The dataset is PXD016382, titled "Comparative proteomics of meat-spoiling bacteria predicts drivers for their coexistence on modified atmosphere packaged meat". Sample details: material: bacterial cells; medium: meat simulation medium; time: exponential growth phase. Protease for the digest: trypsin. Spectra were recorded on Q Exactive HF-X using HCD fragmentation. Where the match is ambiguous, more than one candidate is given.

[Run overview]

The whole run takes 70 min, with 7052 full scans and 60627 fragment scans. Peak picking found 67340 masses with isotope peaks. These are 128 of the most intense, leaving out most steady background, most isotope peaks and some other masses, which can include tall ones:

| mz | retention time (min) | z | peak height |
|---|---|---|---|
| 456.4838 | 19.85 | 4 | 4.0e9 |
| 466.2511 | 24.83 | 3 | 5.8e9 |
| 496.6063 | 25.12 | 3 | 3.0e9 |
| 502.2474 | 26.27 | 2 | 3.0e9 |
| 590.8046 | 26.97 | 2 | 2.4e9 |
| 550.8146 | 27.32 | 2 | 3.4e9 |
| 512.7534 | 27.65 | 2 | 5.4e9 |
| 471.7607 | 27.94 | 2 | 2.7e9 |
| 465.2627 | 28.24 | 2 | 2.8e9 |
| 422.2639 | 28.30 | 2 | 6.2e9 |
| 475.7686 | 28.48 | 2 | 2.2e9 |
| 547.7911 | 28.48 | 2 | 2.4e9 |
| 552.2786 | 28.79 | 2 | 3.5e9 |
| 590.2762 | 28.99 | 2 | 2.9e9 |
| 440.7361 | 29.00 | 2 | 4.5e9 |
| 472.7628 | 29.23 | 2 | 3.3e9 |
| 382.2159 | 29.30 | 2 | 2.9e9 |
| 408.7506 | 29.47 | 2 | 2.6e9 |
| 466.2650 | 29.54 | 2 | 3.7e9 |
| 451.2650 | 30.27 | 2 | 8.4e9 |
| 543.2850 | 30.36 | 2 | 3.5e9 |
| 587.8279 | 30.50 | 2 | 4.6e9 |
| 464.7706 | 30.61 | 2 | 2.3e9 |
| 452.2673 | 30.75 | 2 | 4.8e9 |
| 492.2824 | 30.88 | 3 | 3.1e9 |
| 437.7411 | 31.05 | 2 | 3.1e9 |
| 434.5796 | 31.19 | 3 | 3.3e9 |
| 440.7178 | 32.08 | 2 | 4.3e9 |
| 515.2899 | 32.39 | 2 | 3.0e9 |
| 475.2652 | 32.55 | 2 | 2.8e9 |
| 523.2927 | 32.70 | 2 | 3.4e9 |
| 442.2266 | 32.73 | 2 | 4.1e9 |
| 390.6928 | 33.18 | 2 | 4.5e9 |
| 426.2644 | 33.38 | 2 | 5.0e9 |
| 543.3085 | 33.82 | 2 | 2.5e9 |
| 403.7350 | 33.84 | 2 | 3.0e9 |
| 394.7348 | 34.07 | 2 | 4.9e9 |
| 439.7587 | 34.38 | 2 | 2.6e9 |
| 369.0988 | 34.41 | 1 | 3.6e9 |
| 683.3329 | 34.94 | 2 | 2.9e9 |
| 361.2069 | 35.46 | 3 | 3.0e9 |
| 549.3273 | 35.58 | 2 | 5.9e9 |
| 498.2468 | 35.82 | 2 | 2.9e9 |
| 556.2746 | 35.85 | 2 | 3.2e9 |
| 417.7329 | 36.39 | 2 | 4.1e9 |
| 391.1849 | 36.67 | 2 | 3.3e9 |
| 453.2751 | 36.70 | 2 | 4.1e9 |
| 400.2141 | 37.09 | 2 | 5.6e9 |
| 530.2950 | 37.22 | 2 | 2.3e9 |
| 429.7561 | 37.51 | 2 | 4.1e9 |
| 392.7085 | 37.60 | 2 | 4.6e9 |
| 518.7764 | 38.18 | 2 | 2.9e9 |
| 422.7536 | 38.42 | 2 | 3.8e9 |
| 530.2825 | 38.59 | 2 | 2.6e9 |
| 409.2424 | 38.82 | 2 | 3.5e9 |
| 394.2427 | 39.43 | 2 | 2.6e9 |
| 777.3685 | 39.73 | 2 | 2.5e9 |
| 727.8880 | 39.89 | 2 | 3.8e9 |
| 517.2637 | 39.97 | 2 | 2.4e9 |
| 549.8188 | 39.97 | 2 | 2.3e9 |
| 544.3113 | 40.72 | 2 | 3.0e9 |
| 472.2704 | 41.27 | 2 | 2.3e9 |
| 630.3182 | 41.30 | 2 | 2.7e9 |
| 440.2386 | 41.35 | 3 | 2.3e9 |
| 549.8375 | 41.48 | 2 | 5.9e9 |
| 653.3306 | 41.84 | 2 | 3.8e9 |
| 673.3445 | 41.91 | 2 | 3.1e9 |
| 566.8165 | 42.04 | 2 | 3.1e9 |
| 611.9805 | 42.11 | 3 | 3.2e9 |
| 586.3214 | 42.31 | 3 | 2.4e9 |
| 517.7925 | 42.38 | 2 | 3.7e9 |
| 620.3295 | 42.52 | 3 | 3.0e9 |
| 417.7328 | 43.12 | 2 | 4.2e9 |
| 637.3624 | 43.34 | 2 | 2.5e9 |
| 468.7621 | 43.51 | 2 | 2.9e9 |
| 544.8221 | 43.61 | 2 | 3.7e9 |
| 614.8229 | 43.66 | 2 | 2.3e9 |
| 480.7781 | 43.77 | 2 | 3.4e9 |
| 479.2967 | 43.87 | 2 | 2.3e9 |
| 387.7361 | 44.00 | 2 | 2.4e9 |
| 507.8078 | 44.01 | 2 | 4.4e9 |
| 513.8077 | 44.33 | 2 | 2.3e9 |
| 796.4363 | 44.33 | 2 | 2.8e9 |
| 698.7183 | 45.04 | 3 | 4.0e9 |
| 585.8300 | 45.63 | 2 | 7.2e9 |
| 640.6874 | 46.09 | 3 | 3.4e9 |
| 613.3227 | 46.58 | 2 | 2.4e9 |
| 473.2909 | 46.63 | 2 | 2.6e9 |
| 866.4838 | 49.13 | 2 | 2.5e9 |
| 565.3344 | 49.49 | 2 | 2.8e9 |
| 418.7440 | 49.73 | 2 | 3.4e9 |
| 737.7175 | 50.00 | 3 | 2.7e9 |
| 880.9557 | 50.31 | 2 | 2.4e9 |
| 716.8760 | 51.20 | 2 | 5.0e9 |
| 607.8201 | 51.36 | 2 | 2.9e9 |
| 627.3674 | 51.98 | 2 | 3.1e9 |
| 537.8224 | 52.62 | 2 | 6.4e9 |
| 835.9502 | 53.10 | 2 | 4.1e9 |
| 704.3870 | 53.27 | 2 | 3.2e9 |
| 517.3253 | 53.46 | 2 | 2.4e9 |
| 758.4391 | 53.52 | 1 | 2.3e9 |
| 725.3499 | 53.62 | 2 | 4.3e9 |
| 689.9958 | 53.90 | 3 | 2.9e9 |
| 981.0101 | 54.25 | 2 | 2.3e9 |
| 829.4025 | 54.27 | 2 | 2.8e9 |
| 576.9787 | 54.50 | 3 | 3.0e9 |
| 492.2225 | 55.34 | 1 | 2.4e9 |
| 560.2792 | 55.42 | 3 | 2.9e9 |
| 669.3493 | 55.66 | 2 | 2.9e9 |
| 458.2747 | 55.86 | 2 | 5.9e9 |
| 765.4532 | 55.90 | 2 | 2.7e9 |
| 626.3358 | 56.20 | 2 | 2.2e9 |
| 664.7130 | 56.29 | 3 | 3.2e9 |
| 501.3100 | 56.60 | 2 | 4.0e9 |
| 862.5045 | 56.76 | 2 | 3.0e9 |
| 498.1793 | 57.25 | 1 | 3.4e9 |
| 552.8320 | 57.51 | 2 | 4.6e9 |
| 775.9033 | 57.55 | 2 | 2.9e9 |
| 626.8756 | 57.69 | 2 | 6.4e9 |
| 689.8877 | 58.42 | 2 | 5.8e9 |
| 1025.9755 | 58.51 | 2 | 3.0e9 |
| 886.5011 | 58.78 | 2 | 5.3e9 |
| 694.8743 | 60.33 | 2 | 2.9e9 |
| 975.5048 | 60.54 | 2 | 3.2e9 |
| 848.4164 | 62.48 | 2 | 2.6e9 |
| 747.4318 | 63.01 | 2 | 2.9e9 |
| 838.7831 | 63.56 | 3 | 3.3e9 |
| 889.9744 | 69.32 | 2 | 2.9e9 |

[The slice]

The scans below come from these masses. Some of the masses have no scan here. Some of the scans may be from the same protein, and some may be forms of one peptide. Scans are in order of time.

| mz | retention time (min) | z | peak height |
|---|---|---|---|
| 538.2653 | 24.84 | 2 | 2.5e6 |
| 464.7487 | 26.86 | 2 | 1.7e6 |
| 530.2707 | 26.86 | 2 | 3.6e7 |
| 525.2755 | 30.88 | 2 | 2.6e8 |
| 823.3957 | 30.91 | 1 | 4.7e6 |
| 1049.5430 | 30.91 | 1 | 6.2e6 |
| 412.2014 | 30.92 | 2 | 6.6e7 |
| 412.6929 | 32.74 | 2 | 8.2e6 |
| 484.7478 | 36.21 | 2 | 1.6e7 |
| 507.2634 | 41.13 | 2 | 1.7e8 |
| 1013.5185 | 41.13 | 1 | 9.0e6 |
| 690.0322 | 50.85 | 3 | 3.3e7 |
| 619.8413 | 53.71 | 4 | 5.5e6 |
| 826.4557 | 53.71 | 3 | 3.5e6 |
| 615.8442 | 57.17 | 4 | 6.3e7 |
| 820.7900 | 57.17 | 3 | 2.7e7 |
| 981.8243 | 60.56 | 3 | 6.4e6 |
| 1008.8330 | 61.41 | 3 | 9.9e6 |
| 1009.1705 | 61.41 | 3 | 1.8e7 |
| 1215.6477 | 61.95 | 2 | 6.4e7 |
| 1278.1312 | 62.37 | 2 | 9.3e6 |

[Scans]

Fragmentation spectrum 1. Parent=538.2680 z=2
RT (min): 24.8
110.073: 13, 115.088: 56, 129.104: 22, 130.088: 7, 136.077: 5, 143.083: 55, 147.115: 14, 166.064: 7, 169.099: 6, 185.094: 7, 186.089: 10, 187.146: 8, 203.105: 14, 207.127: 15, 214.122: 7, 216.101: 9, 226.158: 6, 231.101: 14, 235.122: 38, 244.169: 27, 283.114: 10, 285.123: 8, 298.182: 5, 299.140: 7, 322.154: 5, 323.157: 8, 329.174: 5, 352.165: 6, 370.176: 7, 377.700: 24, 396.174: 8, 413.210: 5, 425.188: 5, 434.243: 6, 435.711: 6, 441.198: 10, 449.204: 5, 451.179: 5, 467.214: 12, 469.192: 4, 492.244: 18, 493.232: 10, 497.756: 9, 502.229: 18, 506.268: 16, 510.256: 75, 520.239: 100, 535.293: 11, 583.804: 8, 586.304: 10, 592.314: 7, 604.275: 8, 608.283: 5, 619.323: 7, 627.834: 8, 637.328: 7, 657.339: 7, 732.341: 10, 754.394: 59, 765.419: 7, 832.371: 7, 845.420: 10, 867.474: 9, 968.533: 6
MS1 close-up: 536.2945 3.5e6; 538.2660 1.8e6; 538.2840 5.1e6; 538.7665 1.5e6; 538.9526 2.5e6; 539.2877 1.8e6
Peak annotations:
y1+ +K: 147.115
y2+ +P: 244.169
y5+ +ETY: 637.328
y6+ +K: 765.419
b6+: 832.371
y1-H2O+: 129.104
y1-NH3+: 130.088
y2-H2O+: 226.158
y5-H2O+: 619.323
a2+: 283.114
p-CH4SO++: 506.268
imm(Y): 136.077
Peptide: M[Oxidation]YKETYPK (0.90)
Protein: Glycoside hydrolase family 1 protein (KIJ07_00780, A0ABS7V1M9)

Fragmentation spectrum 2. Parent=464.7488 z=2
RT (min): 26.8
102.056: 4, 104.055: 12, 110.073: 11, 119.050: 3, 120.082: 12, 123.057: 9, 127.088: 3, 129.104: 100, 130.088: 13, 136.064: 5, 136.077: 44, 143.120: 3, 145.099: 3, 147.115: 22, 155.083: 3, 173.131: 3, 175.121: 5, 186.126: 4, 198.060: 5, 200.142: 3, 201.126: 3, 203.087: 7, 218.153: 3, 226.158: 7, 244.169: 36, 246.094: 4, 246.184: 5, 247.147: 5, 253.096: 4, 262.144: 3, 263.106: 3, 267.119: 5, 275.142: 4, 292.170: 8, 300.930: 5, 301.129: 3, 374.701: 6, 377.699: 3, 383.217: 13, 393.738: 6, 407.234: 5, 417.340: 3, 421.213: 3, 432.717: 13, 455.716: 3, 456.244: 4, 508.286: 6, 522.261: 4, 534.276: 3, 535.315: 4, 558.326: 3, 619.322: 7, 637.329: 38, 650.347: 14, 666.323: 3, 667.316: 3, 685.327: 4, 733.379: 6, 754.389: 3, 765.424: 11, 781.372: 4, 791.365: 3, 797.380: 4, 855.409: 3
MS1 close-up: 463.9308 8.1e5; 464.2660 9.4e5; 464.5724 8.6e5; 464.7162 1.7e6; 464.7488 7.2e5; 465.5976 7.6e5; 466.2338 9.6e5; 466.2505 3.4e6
Relative to scan 1, the neutral mass is about 147.04 Da lighter. The peaks in common include that scan's y1+, y2+, y5+ and y6+. Shifted by that mass: that scan's b6+ to 685.327 (b5+ here).
Peak annotations:
y1+ +K: 147.115
y2+ +P: 244.169
y3+ +Y: 407.234
y4+ +T: 508.286
y5+ +E: 637.329
y6+ +K: 765.424
y6++: 383.217
b2+ +YK: 292.170
b3+ +E: 421.213
b4+ +T: 522.261
b5+ +Y: 685.327
y1-H2O+: 129.104
y1-NH3+: 130.088
y2-H2O+: 226.158
y5-H2O+: 619.322
y6-NH3++: 374.701
b2-NH3+: 275.142
b5-H2O+: 667.316
imm(E): 102.056
imm(Y): 136.077
Peptide: YKETYPK (0.99)
Protein: Glycoside hydrolase family 1 protein (KIJ07_00780, A0ABS7V1M9)

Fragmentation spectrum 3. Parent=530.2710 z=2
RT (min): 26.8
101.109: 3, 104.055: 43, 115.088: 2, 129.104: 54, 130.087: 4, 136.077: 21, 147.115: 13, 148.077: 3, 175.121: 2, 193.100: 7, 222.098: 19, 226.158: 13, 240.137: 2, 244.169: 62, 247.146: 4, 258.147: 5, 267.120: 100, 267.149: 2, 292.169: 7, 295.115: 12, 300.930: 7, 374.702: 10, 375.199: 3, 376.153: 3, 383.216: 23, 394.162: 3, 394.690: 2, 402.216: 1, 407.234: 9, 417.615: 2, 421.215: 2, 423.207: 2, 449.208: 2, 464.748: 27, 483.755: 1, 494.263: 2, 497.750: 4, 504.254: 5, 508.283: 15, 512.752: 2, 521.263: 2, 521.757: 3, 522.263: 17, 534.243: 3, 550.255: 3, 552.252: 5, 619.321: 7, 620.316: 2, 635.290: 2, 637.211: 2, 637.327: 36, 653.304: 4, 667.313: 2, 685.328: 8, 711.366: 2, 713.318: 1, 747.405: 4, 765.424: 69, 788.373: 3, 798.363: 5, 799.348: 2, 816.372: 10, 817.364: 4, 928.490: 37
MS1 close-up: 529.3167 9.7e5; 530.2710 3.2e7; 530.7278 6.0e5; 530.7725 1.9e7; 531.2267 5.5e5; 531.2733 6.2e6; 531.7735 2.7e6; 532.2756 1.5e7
Against scan 1, this peptide measures about 15.99 Da lighter. Shared peaks include scan 1's y1+, y2+, y5+ and y6+. Shifted by that mass: scan 1's b6+ to 816.372.
Peak annotations:
y1+ +K: 147.115
y2+ +P: 244.169
y3+ +Y: 407.234
y4+ +T: 508.283
y5+ +E: 637.327
y6+ +K: 765.424
y6++: 383.216
y7+ +Y: 928.490
y7++: 464.748
b2+ +MY: 295.115
b3+ +K: 423.207
b4+ +E: 552.252
b5+ +T: 653.304
b6+ +Y: 816.372
y1-H2O+: 129.104
y1-NH3+: 130.087
y2-H2O+: 226.158
y5-H2O+: 619.321
y6-NH3++: 374.702
b4-H2O+: 534.243
b5-H2O+: 635.290
b6-H2O+: 798.363
b6-NH3+: 799.348
a2+: 267.120
a6+: 788.373
p-H2O++: 521.263
p-NH3++: 521.757
internal KE-H2O: 240.137
internal KE: 258.147
internal YK: 292.169
internal YKE: 421.215
internal YKET: 522.263
imm(K): 101.109
imm(M): 104.055
imm(Y): 136.077
Peptide: MYKETYPK (0.99)
Protein: Glycoside hydrolase family 1 protein (KIJ07_00780, A0ABS7V1M9)

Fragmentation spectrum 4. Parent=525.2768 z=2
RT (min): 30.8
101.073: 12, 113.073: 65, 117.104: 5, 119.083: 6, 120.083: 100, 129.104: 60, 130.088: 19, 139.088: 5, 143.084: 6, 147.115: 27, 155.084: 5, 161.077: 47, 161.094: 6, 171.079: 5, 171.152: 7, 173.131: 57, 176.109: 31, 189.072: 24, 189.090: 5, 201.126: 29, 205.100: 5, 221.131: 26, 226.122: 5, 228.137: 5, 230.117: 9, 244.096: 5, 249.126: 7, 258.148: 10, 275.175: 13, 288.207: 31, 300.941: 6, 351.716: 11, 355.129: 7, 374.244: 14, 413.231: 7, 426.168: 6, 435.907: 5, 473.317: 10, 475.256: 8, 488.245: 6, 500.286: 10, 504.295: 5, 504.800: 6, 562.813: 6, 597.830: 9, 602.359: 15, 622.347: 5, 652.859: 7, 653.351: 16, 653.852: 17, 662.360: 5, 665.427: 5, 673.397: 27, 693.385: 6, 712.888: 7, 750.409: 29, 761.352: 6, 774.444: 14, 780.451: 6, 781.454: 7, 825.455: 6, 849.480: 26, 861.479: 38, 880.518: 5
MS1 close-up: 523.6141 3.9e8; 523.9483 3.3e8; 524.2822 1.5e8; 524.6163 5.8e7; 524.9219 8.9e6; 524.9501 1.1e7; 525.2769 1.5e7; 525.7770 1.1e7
Peak annotations:
y1+ +K: 147.115
y2+ +Q: 275.175
y3+ +V: 374.244
y4+ +V: 473.317
y5+ +E: 602.359
y6+ +A: 673.397
y7+ +T: 774.444
y8+ +S: 861.479
b2+ +GM: 189.072
y1-H2O+: 129.104
y1-NH3+: 130.088
y2-NH3+: 258.148
a2+: 161.077
imm(Q): 101.073
Peptide: GMSTAEVVQK (0.99)
Protein: Glycoside hydrolase family 1 protein (KIJ07_00780, A0ABS7V1M9)

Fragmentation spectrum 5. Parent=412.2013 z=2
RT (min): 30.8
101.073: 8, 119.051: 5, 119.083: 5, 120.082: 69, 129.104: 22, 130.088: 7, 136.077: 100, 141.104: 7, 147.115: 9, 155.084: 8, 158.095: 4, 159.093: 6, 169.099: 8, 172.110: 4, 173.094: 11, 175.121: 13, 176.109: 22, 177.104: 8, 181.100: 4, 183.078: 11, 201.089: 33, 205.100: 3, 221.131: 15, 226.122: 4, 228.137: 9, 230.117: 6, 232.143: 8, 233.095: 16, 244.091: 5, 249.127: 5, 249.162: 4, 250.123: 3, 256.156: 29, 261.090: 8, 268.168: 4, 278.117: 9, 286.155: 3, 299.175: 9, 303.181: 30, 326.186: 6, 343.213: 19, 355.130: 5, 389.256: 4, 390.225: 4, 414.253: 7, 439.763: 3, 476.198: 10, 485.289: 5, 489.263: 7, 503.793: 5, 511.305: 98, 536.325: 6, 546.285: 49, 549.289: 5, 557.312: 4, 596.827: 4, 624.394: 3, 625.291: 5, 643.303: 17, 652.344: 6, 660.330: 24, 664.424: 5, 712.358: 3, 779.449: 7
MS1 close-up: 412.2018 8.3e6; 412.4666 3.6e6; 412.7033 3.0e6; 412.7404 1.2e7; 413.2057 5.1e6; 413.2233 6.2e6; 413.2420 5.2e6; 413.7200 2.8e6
Peak annotations:
y1+ +R: 175.121
y2+ +G: 232.143
y3+ +A: 303.181
y4+ +W: 489.263
y5+ +G: 546.285
y6+ +N: 660.330
b2+ +YN: 278.117
y1-NH3+: 158.095
y3-NH3+: 286.155
y6-NH3+: 643.303
b2-NH3+: 261.090
a2+: 250.123
imm(Y): 136.077
imm(W): 159.093
Peptide: YNGWAGR (0.99)
Protein: Glycoside hydrolase family 1 protein (KIJ07_00780, A0ABS7V1M9)

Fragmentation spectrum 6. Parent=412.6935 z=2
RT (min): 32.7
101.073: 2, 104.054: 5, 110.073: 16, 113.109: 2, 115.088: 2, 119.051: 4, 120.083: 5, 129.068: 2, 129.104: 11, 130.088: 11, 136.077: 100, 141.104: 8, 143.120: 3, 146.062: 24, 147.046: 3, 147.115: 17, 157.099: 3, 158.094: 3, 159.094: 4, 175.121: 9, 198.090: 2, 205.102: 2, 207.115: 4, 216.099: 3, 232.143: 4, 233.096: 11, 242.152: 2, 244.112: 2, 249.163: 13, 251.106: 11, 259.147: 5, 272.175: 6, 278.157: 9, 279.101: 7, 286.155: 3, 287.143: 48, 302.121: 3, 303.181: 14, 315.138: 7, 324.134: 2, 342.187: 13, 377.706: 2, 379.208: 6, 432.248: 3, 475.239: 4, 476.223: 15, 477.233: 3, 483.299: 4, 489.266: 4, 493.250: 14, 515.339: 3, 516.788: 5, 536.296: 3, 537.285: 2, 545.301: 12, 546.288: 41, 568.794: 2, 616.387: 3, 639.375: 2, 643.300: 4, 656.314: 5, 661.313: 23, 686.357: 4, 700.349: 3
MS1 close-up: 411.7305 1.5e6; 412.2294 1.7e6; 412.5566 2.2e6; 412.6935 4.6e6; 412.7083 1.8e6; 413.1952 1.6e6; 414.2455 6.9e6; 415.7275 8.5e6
Compared with scan 5, the neutral mass is about 0.98 Da heavier. Shared peaks include that scan's y1+, y2+, y3+, y4+ and y5+. Shifted by that mass: that scan's b2+ to 279.101, y6+ to 661.313.
Peak annotations:
y1+ +R: 175.121
y2+ +G: 232.143
y3+ +A: 303.181
y4+ +W: 489.266
y5+ +G: 546.288
y6+ +N[Deamidated]: 661.313
b2+ +YN[Deamidated]: 279.101
y1-NH3+: 158.094
y3-NH3+: 286.155
a2+: 251.106
imm(Y): 136.077
imm(W): 159.094
Peptide: YN[Deamidated]GWAGR (0.99)
Protein: Glycoside hydrolase family 1 protein (KIJ07_00780, A0ABS7V1M9)

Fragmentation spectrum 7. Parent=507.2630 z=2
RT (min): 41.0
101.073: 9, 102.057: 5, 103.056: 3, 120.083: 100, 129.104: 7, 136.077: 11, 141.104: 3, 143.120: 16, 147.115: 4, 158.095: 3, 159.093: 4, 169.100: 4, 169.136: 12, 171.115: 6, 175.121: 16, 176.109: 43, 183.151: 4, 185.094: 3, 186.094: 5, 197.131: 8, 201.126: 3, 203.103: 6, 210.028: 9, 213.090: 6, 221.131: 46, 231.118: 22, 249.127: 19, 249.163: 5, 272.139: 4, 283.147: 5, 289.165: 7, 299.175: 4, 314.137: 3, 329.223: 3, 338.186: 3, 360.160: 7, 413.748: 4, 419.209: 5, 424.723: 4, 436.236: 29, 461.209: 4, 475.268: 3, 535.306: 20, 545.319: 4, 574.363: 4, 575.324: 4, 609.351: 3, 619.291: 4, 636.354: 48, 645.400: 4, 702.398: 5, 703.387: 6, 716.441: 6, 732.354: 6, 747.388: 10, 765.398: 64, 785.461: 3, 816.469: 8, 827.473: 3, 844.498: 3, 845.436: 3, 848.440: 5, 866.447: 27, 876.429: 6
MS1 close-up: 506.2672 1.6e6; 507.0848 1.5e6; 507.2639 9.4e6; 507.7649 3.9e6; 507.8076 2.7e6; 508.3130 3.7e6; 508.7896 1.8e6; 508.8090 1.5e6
Peak annotations:
y1+ +R: 175.121
y2+ +N: 289.165
y3+ +F: 436.236
y4+ +V: 535.306
y5+ +T: 636.354
y6+ +E: 765.398
y7+ +T: 866.447
b2+ +FT: 249.127
y1-NH3+: 158.095
y2-NH3+: 272.139
y3-NH3+: 419.209
y6-H2O+: 747.388
y7-H2O+: 848.440
y7-H2O++: 424.723
b2-H2O+: 231.118
b3-H2O+: 360.160
b4-H2O+: 461.209
a2+: 221.131
internal TV: 201.126
imm(E): 102.057
imm(F): 120.083
Peptide: FTETVFNR (0.99)
Protein: Glycoside hydrolase family 1 protein (KIJ07_00780, A0ABS7V1M9)

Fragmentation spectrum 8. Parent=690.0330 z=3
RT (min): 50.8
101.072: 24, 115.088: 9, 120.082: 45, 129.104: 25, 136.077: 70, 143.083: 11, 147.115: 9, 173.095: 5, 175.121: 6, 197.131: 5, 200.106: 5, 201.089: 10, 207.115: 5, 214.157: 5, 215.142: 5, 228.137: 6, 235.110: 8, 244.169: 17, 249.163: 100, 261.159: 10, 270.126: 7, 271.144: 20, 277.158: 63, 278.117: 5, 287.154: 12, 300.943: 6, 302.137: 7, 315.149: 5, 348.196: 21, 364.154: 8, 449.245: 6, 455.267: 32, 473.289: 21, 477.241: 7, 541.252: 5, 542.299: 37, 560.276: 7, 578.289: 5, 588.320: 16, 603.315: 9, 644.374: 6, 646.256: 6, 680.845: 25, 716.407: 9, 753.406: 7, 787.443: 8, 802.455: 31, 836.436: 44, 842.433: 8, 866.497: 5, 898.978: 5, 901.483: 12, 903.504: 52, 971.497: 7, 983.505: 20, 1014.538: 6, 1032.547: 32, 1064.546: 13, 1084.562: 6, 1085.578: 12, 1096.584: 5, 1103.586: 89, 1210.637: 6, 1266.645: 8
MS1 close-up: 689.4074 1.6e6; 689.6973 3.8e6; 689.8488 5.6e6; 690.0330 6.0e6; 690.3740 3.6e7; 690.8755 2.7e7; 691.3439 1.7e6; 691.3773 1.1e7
Peak annotations:
y1+ +R: 175.121
y4+ +VQA: 473.289
y5+ +D: 588.320
y7+ +FT: 836.436
y8+ +F: 983.505
y9+ +L: 1096.584
b2+ +AA: 143.083
b3+ +Q: 271.144
b10++: 542.299
b9-NH3++: 477.241
b12-NH3++: 680.845
a2+: 115.088
internal FTD: 364.154
imm(Q): 101.072
imm(F): 120.082
Peptide: AAQLVDEKN[Deamidated]LFFTDVQAR with an M+2 precursor (0.70); or AAQLVDEKNLFFTDVQAR with an M+3 precursor (0.10); or AAQ[Deamidated]LVDEKNLFFTDVQAR with an M+2 precursor (0.05)
The 1 Da shift has two readings: isotope or deamidation.
Protein: a variant or close relative of Glycoside hydrolase family 1 protein (KIJ07_00780, A0ABS7V1M9)

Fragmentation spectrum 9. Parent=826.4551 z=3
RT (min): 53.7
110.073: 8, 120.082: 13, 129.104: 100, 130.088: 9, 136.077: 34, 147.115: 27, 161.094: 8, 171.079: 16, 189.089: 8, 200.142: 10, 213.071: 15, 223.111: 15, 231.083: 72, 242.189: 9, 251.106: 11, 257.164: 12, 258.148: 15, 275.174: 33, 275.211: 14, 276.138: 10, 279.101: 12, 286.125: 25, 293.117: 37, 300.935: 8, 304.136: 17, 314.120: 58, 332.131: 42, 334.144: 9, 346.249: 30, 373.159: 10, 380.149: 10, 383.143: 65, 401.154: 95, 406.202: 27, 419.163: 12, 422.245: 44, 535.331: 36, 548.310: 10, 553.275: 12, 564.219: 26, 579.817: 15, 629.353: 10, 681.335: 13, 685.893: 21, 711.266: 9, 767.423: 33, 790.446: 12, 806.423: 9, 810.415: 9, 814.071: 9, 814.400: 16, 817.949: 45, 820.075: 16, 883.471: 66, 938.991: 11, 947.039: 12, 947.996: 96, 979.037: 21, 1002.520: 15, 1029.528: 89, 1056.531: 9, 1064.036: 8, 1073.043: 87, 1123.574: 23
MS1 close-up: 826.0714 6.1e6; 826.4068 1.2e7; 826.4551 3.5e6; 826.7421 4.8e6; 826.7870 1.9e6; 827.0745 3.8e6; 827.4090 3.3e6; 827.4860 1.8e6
Peak annotations: -
Peptide: unassigned

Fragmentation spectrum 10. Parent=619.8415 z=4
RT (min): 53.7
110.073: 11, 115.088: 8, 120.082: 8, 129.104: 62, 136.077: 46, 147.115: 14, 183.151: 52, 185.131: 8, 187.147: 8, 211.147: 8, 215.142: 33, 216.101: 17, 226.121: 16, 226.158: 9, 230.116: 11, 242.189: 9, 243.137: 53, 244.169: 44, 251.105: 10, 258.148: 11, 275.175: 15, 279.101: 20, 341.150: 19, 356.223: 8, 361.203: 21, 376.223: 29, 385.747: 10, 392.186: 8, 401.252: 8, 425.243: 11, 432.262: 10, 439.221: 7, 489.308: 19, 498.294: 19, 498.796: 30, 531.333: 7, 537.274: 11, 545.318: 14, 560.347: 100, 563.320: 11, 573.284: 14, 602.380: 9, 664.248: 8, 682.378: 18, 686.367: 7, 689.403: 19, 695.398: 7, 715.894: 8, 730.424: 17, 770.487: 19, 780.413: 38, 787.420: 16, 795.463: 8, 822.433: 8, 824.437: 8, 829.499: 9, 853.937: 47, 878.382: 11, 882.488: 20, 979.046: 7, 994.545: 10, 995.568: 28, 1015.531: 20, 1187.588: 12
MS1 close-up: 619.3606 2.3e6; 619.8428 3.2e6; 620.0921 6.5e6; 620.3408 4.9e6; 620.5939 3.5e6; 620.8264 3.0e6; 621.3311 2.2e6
Peak annotations:
y1+ +K: 147.115
y2+ +Q: 275.175
y3+ +T: 376.223
y4+ +L: 489.308
y5+ +A: 560.347
y7+ +PI: 770.487
y7++: 385.747
y14++: 824.437
y17++ +PLV: 979.046
b2+ +YD: 279.101
b3+ +I: 392.186
b6+ +KPL: 730.424
b7+ +V: 829.499
b12++: 715.894
b13++ +E: 780.413
b14++ +M[Oxidation]: 853.937
y1-H2O+: 129.104
y2-NH3+: 258.148
a2+: 251.105
imm(H): 110.073
imm(Y): 136.077
Peptide: YDIKPLVTLSHYEM[Oxidation]PIALTQK (0.99)
Protein: Glycoside hydrolase family 1 protein (KIJ07_00780, A0ABS7V1M9)

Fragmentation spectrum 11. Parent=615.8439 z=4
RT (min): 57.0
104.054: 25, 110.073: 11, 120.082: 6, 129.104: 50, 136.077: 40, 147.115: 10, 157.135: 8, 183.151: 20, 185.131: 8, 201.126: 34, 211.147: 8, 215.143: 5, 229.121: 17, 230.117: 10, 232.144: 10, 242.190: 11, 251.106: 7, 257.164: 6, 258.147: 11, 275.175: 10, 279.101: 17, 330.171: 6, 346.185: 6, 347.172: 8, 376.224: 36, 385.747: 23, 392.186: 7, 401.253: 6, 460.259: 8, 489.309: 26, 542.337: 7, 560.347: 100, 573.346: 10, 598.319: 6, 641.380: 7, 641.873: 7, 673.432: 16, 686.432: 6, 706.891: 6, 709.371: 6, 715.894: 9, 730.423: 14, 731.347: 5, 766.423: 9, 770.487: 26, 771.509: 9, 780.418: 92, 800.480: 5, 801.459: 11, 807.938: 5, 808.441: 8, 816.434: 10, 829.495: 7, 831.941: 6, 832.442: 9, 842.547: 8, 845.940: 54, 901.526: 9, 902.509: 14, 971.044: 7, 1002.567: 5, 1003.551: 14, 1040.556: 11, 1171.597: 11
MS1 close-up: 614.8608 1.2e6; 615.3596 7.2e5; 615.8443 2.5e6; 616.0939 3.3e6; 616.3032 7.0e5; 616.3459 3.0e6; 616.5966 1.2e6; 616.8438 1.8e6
Relative to scan 10, this peptide measures about 15.99 Da lighter. The peaks in common include scan 10's b13++, y1+, y2+, y3+, y4+, y5+, y7+ and y7++. Moved by the same mass, divided by the ion's charge: that scan's b14++ to 845.940, y14++ to 816.434, y17++ to 971.044.
Peak annotations:
y1+ +K: 147.115
y2+ +Q: 275.175
y3+ +T: 376.224
y4+ +L: 489.309
y5+ +A: 560.347
y6+ +I: 673.432
y7+ +P: 770.487
y7++: 385.747
y8+ +M: 901.526
y12++: 709.371
y14++ +TL: 816.434
y17++ +PLV: 971.044
b2+ +YD: 279.101
b3+ +I: 392.186
b6+ +KPL: 730.423
b7+ +V: 829.495
b12++: 715.894
b13++ +E: 780.418
b14++ +M: 845.940
y1-H2O+: 129.104
y2-H2O+: 257.164
y2-NH3+: 258.147
y5-H2O+: 542.337
b12-H2O++: 706.891
a2+: 251.106
internal IA-CO: 157.135
internal PL-CO: 183.151
internal IA: 185.131
internal VT: 201.126
internal PL: 211.147
internal TL: 215.143
internal DI: 229.121
internal TQ: 230.117
internal IK: 242.190
imm(M): 104.054
imm(H): 110.073
imm(Y): 136.077
Peptide: YDIKPLVTLSHYEMPIALTQK (0.99)
Protein: Glycoside hydrolase family 1 protein (KIJ07_00780, A0ABS7V1M9)

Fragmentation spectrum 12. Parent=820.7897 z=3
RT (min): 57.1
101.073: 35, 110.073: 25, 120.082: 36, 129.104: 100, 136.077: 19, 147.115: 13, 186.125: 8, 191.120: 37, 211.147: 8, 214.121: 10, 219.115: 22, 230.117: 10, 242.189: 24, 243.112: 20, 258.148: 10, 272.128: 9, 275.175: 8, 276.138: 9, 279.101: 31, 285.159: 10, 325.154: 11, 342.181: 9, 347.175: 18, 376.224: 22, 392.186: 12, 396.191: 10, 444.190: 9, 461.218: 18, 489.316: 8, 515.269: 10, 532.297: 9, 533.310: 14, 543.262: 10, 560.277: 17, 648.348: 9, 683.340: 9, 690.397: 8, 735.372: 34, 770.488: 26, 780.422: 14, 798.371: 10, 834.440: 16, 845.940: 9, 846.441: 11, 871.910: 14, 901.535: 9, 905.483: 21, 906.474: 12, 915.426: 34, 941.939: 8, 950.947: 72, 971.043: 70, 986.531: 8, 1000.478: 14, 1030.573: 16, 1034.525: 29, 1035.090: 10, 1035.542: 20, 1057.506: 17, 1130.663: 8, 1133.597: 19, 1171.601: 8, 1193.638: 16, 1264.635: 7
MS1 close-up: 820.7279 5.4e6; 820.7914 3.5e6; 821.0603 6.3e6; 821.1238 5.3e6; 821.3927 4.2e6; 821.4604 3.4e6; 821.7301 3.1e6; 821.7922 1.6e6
The same neutral mass as scan 11, in a different charge state and at about the same time. Recurring here: scan 11's b13++, b14++, y1+, y2+, y3+, y7+, y8+ and y17++.
Peak annotations:
y1+ +K: 147.115
y2+ +Q: 275.175
y3+ +T: 376.224
y7+: 770.488
y8+ +M: 901.535
y9+ +E: 1030.573
y10+ +Y: 1193.638
y17++: 971.043
y18++ +K: 1035.090
y18+++: 690.397
b2+ +YD: 279.101
b3+ +I: 392.186
b10+: 1130.663
b13++ +HYE: 780.422
b14++ +M: 845.940
b17++ +PIA: 986.531
y1-H2O+: 129.104
y2-NH3+: 258.148
imm(Q): 101.073
imm(H): 110.073
imm(Y): 136.077
b14++ isotope: 846.441
Peptide: YDIKPLVTLSHYEMPIALTQK (0.99)
Protein: Glycoside hydrolase family 1 protein (KIJ07_00780, A0ABS7V1M9)
Another precursor seems to contribute: AFQNVASFDDTMVEAVSDETRK/3 at m/z 820.73, with b2+ 219.115, b3+ 347.175, b4+ 461.218, y4+ 533.310, y6+ 735.372, y7+ 834.440, y8+ 905.483, y9+ 1034.525, y10+ 1133.597, y11+ 1264.635

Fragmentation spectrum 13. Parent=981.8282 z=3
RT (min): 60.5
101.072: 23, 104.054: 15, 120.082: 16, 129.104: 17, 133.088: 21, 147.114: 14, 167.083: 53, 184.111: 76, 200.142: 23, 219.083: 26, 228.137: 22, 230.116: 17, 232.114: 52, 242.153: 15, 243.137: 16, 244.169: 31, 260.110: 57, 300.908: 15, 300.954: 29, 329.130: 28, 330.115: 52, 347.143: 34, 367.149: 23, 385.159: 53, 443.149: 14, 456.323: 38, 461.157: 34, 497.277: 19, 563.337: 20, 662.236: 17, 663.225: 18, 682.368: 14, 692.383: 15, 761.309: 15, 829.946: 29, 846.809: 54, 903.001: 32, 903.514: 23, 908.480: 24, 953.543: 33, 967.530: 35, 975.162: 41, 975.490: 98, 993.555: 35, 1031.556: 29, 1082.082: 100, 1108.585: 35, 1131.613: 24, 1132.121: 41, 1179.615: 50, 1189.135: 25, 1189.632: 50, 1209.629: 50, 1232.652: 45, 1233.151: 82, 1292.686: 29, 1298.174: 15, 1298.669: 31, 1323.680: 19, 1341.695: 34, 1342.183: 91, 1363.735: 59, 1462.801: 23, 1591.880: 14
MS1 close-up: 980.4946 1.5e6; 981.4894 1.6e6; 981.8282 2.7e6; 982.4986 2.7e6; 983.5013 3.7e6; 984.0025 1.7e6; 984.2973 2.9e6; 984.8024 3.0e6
Peak annotations:
y1+ +K: 147.114
y2+ +P: 244.169
y4+ +RY: 563.337
y5+ +E: 692.383
y8+ +TTV: 993.555
y8++: 497.277
y9+ +D: 1108.585
y10+ +A: 1179.615
y11+ +L: 1292.686
y12+ +A: 1363.735
y12++: 682.368
y13+ +V: 1462.801
y16++ +TLQ: 903.001
y17++ +E: 967.530
y18++ +Q: 1031.556
y19++ +T: 1082.082
y20++ +V: 1131.613
y21++ +D: 1189.135
y22++ +S: 1232.652
y23++ +M: 1298.174
y24++ +S: 1341.695
b2+ +QM: 260.110
b3+ +S: 347.143
y1-H2O+: 129.104
b3-H2O+: 329.130
b3-NH3+: 330.115
b4-NH3+: 461.157
b6-H2O+: 662.236
b6-NH3+: 663.225
b7-H2O+: 761.309
a1+: 101.072
a2+: 232.114
p-H2O+++: 975.162
p-NH3+++: 975.490
internal QV-CO: 200.142
internal MS: 219.083
internal QV: 228.137
internal TQ: 230.116
internal LQ: 242.153
imm(M): 104.054
y20++ isotope: 1132.121
y21++ isotope: 1189.632
y22++ isotope: 1233.151
y23++ isotope: 1298.669
Peptide: QMSMSDVTQETLQVALADTTVERYPK with an M+2 precursor (0.99)
Protein: Glycoside hydrolase family 1 protein (KIJ07_00780, A0ABS7V1M9)

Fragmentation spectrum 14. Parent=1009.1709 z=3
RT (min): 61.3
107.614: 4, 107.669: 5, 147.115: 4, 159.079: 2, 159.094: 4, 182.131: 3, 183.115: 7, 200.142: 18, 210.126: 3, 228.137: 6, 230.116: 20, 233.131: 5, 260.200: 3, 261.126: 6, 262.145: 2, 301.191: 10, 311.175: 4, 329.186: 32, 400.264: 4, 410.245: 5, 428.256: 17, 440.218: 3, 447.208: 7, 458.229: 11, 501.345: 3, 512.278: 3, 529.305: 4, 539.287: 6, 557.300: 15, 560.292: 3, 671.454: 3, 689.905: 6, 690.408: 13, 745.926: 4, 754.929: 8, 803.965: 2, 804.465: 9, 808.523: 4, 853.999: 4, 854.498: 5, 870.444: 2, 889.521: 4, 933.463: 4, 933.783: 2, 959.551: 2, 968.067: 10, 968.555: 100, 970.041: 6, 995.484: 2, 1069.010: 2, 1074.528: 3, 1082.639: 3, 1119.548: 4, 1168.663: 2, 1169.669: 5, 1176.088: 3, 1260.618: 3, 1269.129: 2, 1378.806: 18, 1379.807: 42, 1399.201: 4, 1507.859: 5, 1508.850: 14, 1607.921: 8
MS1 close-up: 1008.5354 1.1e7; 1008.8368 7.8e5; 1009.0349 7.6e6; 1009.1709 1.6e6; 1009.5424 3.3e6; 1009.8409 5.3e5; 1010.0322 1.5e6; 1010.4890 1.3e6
Peak annotations:
y1+ +K: 147.115
y2+ +D: 262.145
y8+: 870.444
y10+ +GF: 1074.528
y11+ +W: 1260.618
y18++: 995.484
y19++ +F: 1069.010
y20++ +T: 1119.548
y21++ +L: 1176.088
y22++ +W: 1269.129
y24++ +PY: 1399.201
b2+ +QV: 228.137
y4-H2O+: 428.256
b2-H2O+: 210.126
a2+: 200.142
imm(W): 159.094
Peptide: QVPYWLTFNEINTGTWGFHETGAIDK with an M+1 precursor (0.90)
Protein: Glycoside hydrolase family 1 protein (KIJ07_00780, A0ABS7V1M9)

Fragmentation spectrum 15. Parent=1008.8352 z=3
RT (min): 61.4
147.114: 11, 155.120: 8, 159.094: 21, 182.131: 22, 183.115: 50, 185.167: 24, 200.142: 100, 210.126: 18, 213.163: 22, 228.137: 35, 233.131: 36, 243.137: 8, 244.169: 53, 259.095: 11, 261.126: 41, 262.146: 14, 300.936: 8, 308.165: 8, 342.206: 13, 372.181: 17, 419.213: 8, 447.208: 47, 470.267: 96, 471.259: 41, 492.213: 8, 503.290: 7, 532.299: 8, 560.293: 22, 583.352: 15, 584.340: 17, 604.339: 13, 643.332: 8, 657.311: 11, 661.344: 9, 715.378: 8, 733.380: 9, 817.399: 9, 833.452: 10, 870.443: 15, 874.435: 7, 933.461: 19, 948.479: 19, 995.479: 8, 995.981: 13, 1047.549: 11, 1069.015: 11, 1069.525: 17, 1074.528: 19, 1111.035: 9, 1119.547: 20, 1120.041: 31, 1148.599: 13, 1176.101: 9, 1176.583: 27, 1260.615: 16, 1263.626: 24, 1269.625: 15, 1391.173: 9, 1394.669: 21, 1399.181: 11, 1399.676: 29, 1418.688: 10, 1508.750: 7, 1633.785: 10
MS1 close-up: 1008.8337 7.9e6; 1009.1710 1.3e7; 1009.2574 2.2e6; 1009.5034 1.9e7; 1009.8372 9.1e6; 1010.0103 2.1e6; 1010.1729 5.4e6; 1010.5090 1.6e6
Peak annotations:
y1+ +K: 147.114
y2+ +D: 262.146
y5+ +GAI: 503.290
y6+ +T: 604.339
y7+ +E: 733.380
y8+ +H: 870.443
y10+ +GF: 1074.528
y11+ +W: 1260.615
y13+ +GT: 1418.688
y15+ +NT: 1633.785
y15++: 817.399
y18++ +NEI: 995.479
y19++ +F: 1069.015
y20++ +T: 1119.547
y24++: 1399.181
b2+ +QV: 228.137
y7-H2O+: 715.378
y20-NH3++: 1111.035
b2-H2O+: 210.126
b3-NH3+: 308.165
b5-NH3+: 657.311
a2+: 200.142
internal PYW: 447.208
internal TFNE: 492.213
internal PYWL: 560.293
internal PYWLT: 661.344
imm(W): 159.094
y18++ isotope: 995.981
y19++ isotope: 1069.525
y20++ isotope: 1120.041
y24++ isotope: 1399.676
Peptide: QVPYWLTFNEINTGTWGFHETGAIDK (0.99)
Protein: Glycoside hydrolase family 1 protein (KIJ07_00780, A0ABS7V1M9)

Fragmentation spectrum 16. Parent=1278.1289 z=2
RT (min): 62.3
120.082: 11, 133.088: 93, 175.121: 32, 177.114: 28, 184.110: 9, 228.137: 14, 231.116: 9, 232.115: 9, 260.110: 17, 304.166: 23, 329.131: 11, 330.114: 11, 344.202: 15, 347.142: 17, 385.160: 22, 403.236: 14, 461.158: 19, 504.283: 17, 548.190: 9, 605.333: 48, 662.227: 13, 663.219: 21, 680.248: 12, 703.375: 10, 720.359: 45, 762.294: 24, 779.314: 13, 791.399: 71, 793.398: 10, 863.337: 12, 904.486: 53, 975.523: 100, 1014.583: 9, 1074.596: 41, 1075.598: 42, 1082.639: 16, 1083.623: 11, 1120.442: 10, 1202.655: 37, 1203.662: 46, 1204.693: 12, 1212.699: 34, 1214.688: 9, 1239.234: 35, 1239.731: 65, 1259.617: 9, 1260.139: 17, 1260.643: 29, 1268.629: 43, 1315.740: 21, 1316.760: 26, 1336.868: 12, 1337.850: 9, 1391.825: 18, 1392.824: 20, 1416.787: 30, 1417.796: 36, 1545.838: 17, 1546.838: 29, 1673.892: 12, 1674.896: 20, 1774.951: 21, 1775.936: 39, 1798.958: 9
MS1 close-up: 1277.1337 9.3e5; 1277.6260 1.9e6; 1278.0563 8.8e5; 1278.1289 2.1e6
Peak annotations:
y1+ +R: 175.121
y2+ +E: 304.166
y3+ +V: 403.236
y4+ +T: 504.283
y5+ +T: 605.333
y6+ +D: 720.359
y7+ +A: 791.399
y8+ +L: 904.486
y9+ +A: 975.523
y10+ +V: 1074.596
y11+ +Q: 1202.655
y12+ +L: 1315.740
y13+ +T: 1416.787
y14+ +E: 1545.838
y15+ +Q: 1673.892
y16+ +T: 1774.951
b2+ +QM: 260.110
b3+ +S: 347.142
b6+ +MSD: 680.248
b7+ +V: 779.314
b3-H2O+: 329.131
b3-NH3+: 330.114
b4-NH3+: 461.158
b5-NH3+: 548.190
b6-NH3+: 663.219
b7-NH3+: 762.294
b8-NH3+: 863.337
b10-NH3+: 1120.442
a2+: 232.115
internal QV: 228.137
y10+ isotope: 1075.598
y11+ isotope: 1203.662
y13+ isotope: 1417.796
y14+ isotope: 1546.838
y15+ isotope: 1674.896
Peptide: QMSMSDVTQETLQVALADTTVER with an M+2 precursor (0.95)
Protein: Glycoside hydrolase family 1 protein (KIJ07_00780, A0ABS7V1M9)

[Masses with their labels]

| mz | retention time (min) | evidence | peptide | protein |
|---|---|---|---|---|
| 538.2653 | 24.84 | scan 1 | M[Oxidation]YKETYPK | Glycoside hydrolase family 1 protein (A0ABS7V1M9) |
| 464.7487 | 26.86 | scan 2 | YKETYPK | Glycoside hydrolase family 1 protein (A0ABS7V1M9) |
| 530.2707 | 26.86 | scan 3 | MYKETYPK | Glycoside hydrolase family 1 protein (A0ABS7V1M9) |
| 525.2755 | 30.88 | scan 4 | GMSTAEVVQK | Glycoside hydrolase family 1 protein (A0ABS7V1M9) |
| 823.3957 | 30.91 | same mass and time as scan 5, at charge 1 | YNGWAGR | Glycoside hydrolase family 1 protein (A0ABS7V1M9) |
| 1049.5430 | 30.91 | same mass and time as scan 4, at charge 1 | GMSTAEVVQK | Glycoside hydrolase family 1 protein (A0ABS7V1M9) |
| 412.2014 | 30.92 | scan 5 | YNGWAGR | Glycoside hydrolase family 1 protein (A0ABS7V1M9) |
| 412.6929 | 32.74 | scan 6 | YN[Deamidated]GWAGR | Glycoside hydrolase family 1 protein (A0ABS7V1M9) |
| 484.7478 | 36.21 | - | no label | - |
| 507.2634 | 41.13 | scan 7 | FTETVFNR | Glycoside hydrolase family 1 protein (A0ABS7V1M9) |
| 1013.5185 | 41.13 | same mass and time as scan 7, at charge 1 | FTETVFNR | Glycoside hydrolase family 1 protein (A0ABS7V1M9) |
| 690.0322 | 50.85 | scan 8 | AAQLVDEKN[Deamidated]LFFTDVQAR with an M+2 precursor (uncertain) | a variant or close relative of Glycoside hydrolase family 1 protein (A0ABS7V1M9) |
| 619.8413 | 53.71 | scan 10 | YDIKPLVTLSHYEM[Oxidation]PIALTQK | Glycoside hydrolase family 1 protein (A0ABS7V1M9) |
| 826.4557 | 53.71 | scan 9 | no label | - |
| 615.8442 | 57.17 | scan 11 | YDIKPLVTLSHYEMPIALTQK | Glycoside hydrolase family 1 protein (A0ABS7V1M9) |
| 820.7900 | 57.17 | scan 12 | YDIKPLVTLSHYEMPIALTQK | Glycoside hydrolase family 1 protein (A0ABS7V1M9) |
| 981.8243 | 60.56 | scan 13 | QMSMSDVTQETLQVALADTTVERYPK with an M+2 precursor | Glycoside hydrolase family 1 protein (A0ABS7V1M9) |
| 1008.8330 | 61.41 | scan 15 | QVPYWLTFNEINTGTWGFHETGAIDK | Glycoside hydrolase family 1 protein (A0ABS7V1M9) |
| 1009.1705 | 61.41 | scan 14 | QVPYWLTFNEINTGTWGFHETGAIDK with an M+1 precursor | Glycoside hydrolase family 1 protein (A0ABS7V1M9) |
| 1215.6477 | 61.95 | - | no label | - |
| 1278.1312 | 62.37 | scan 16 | QMSMSDVTQETLQVALADTTVER with an M+2 precursor | Glycoside hydrolase family 1 protein (A0ABS7V1M9) |

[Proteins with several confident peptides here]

- Scans 1, 2, 3, 4, 5, 6, 7, 8, 10, 11, 12, 13, 14, 15 and 16: 10 peptides of Glycoside hydrolase family 1 protein (KIJ07_00780, A0ABS7V1M9) or of its close relatives.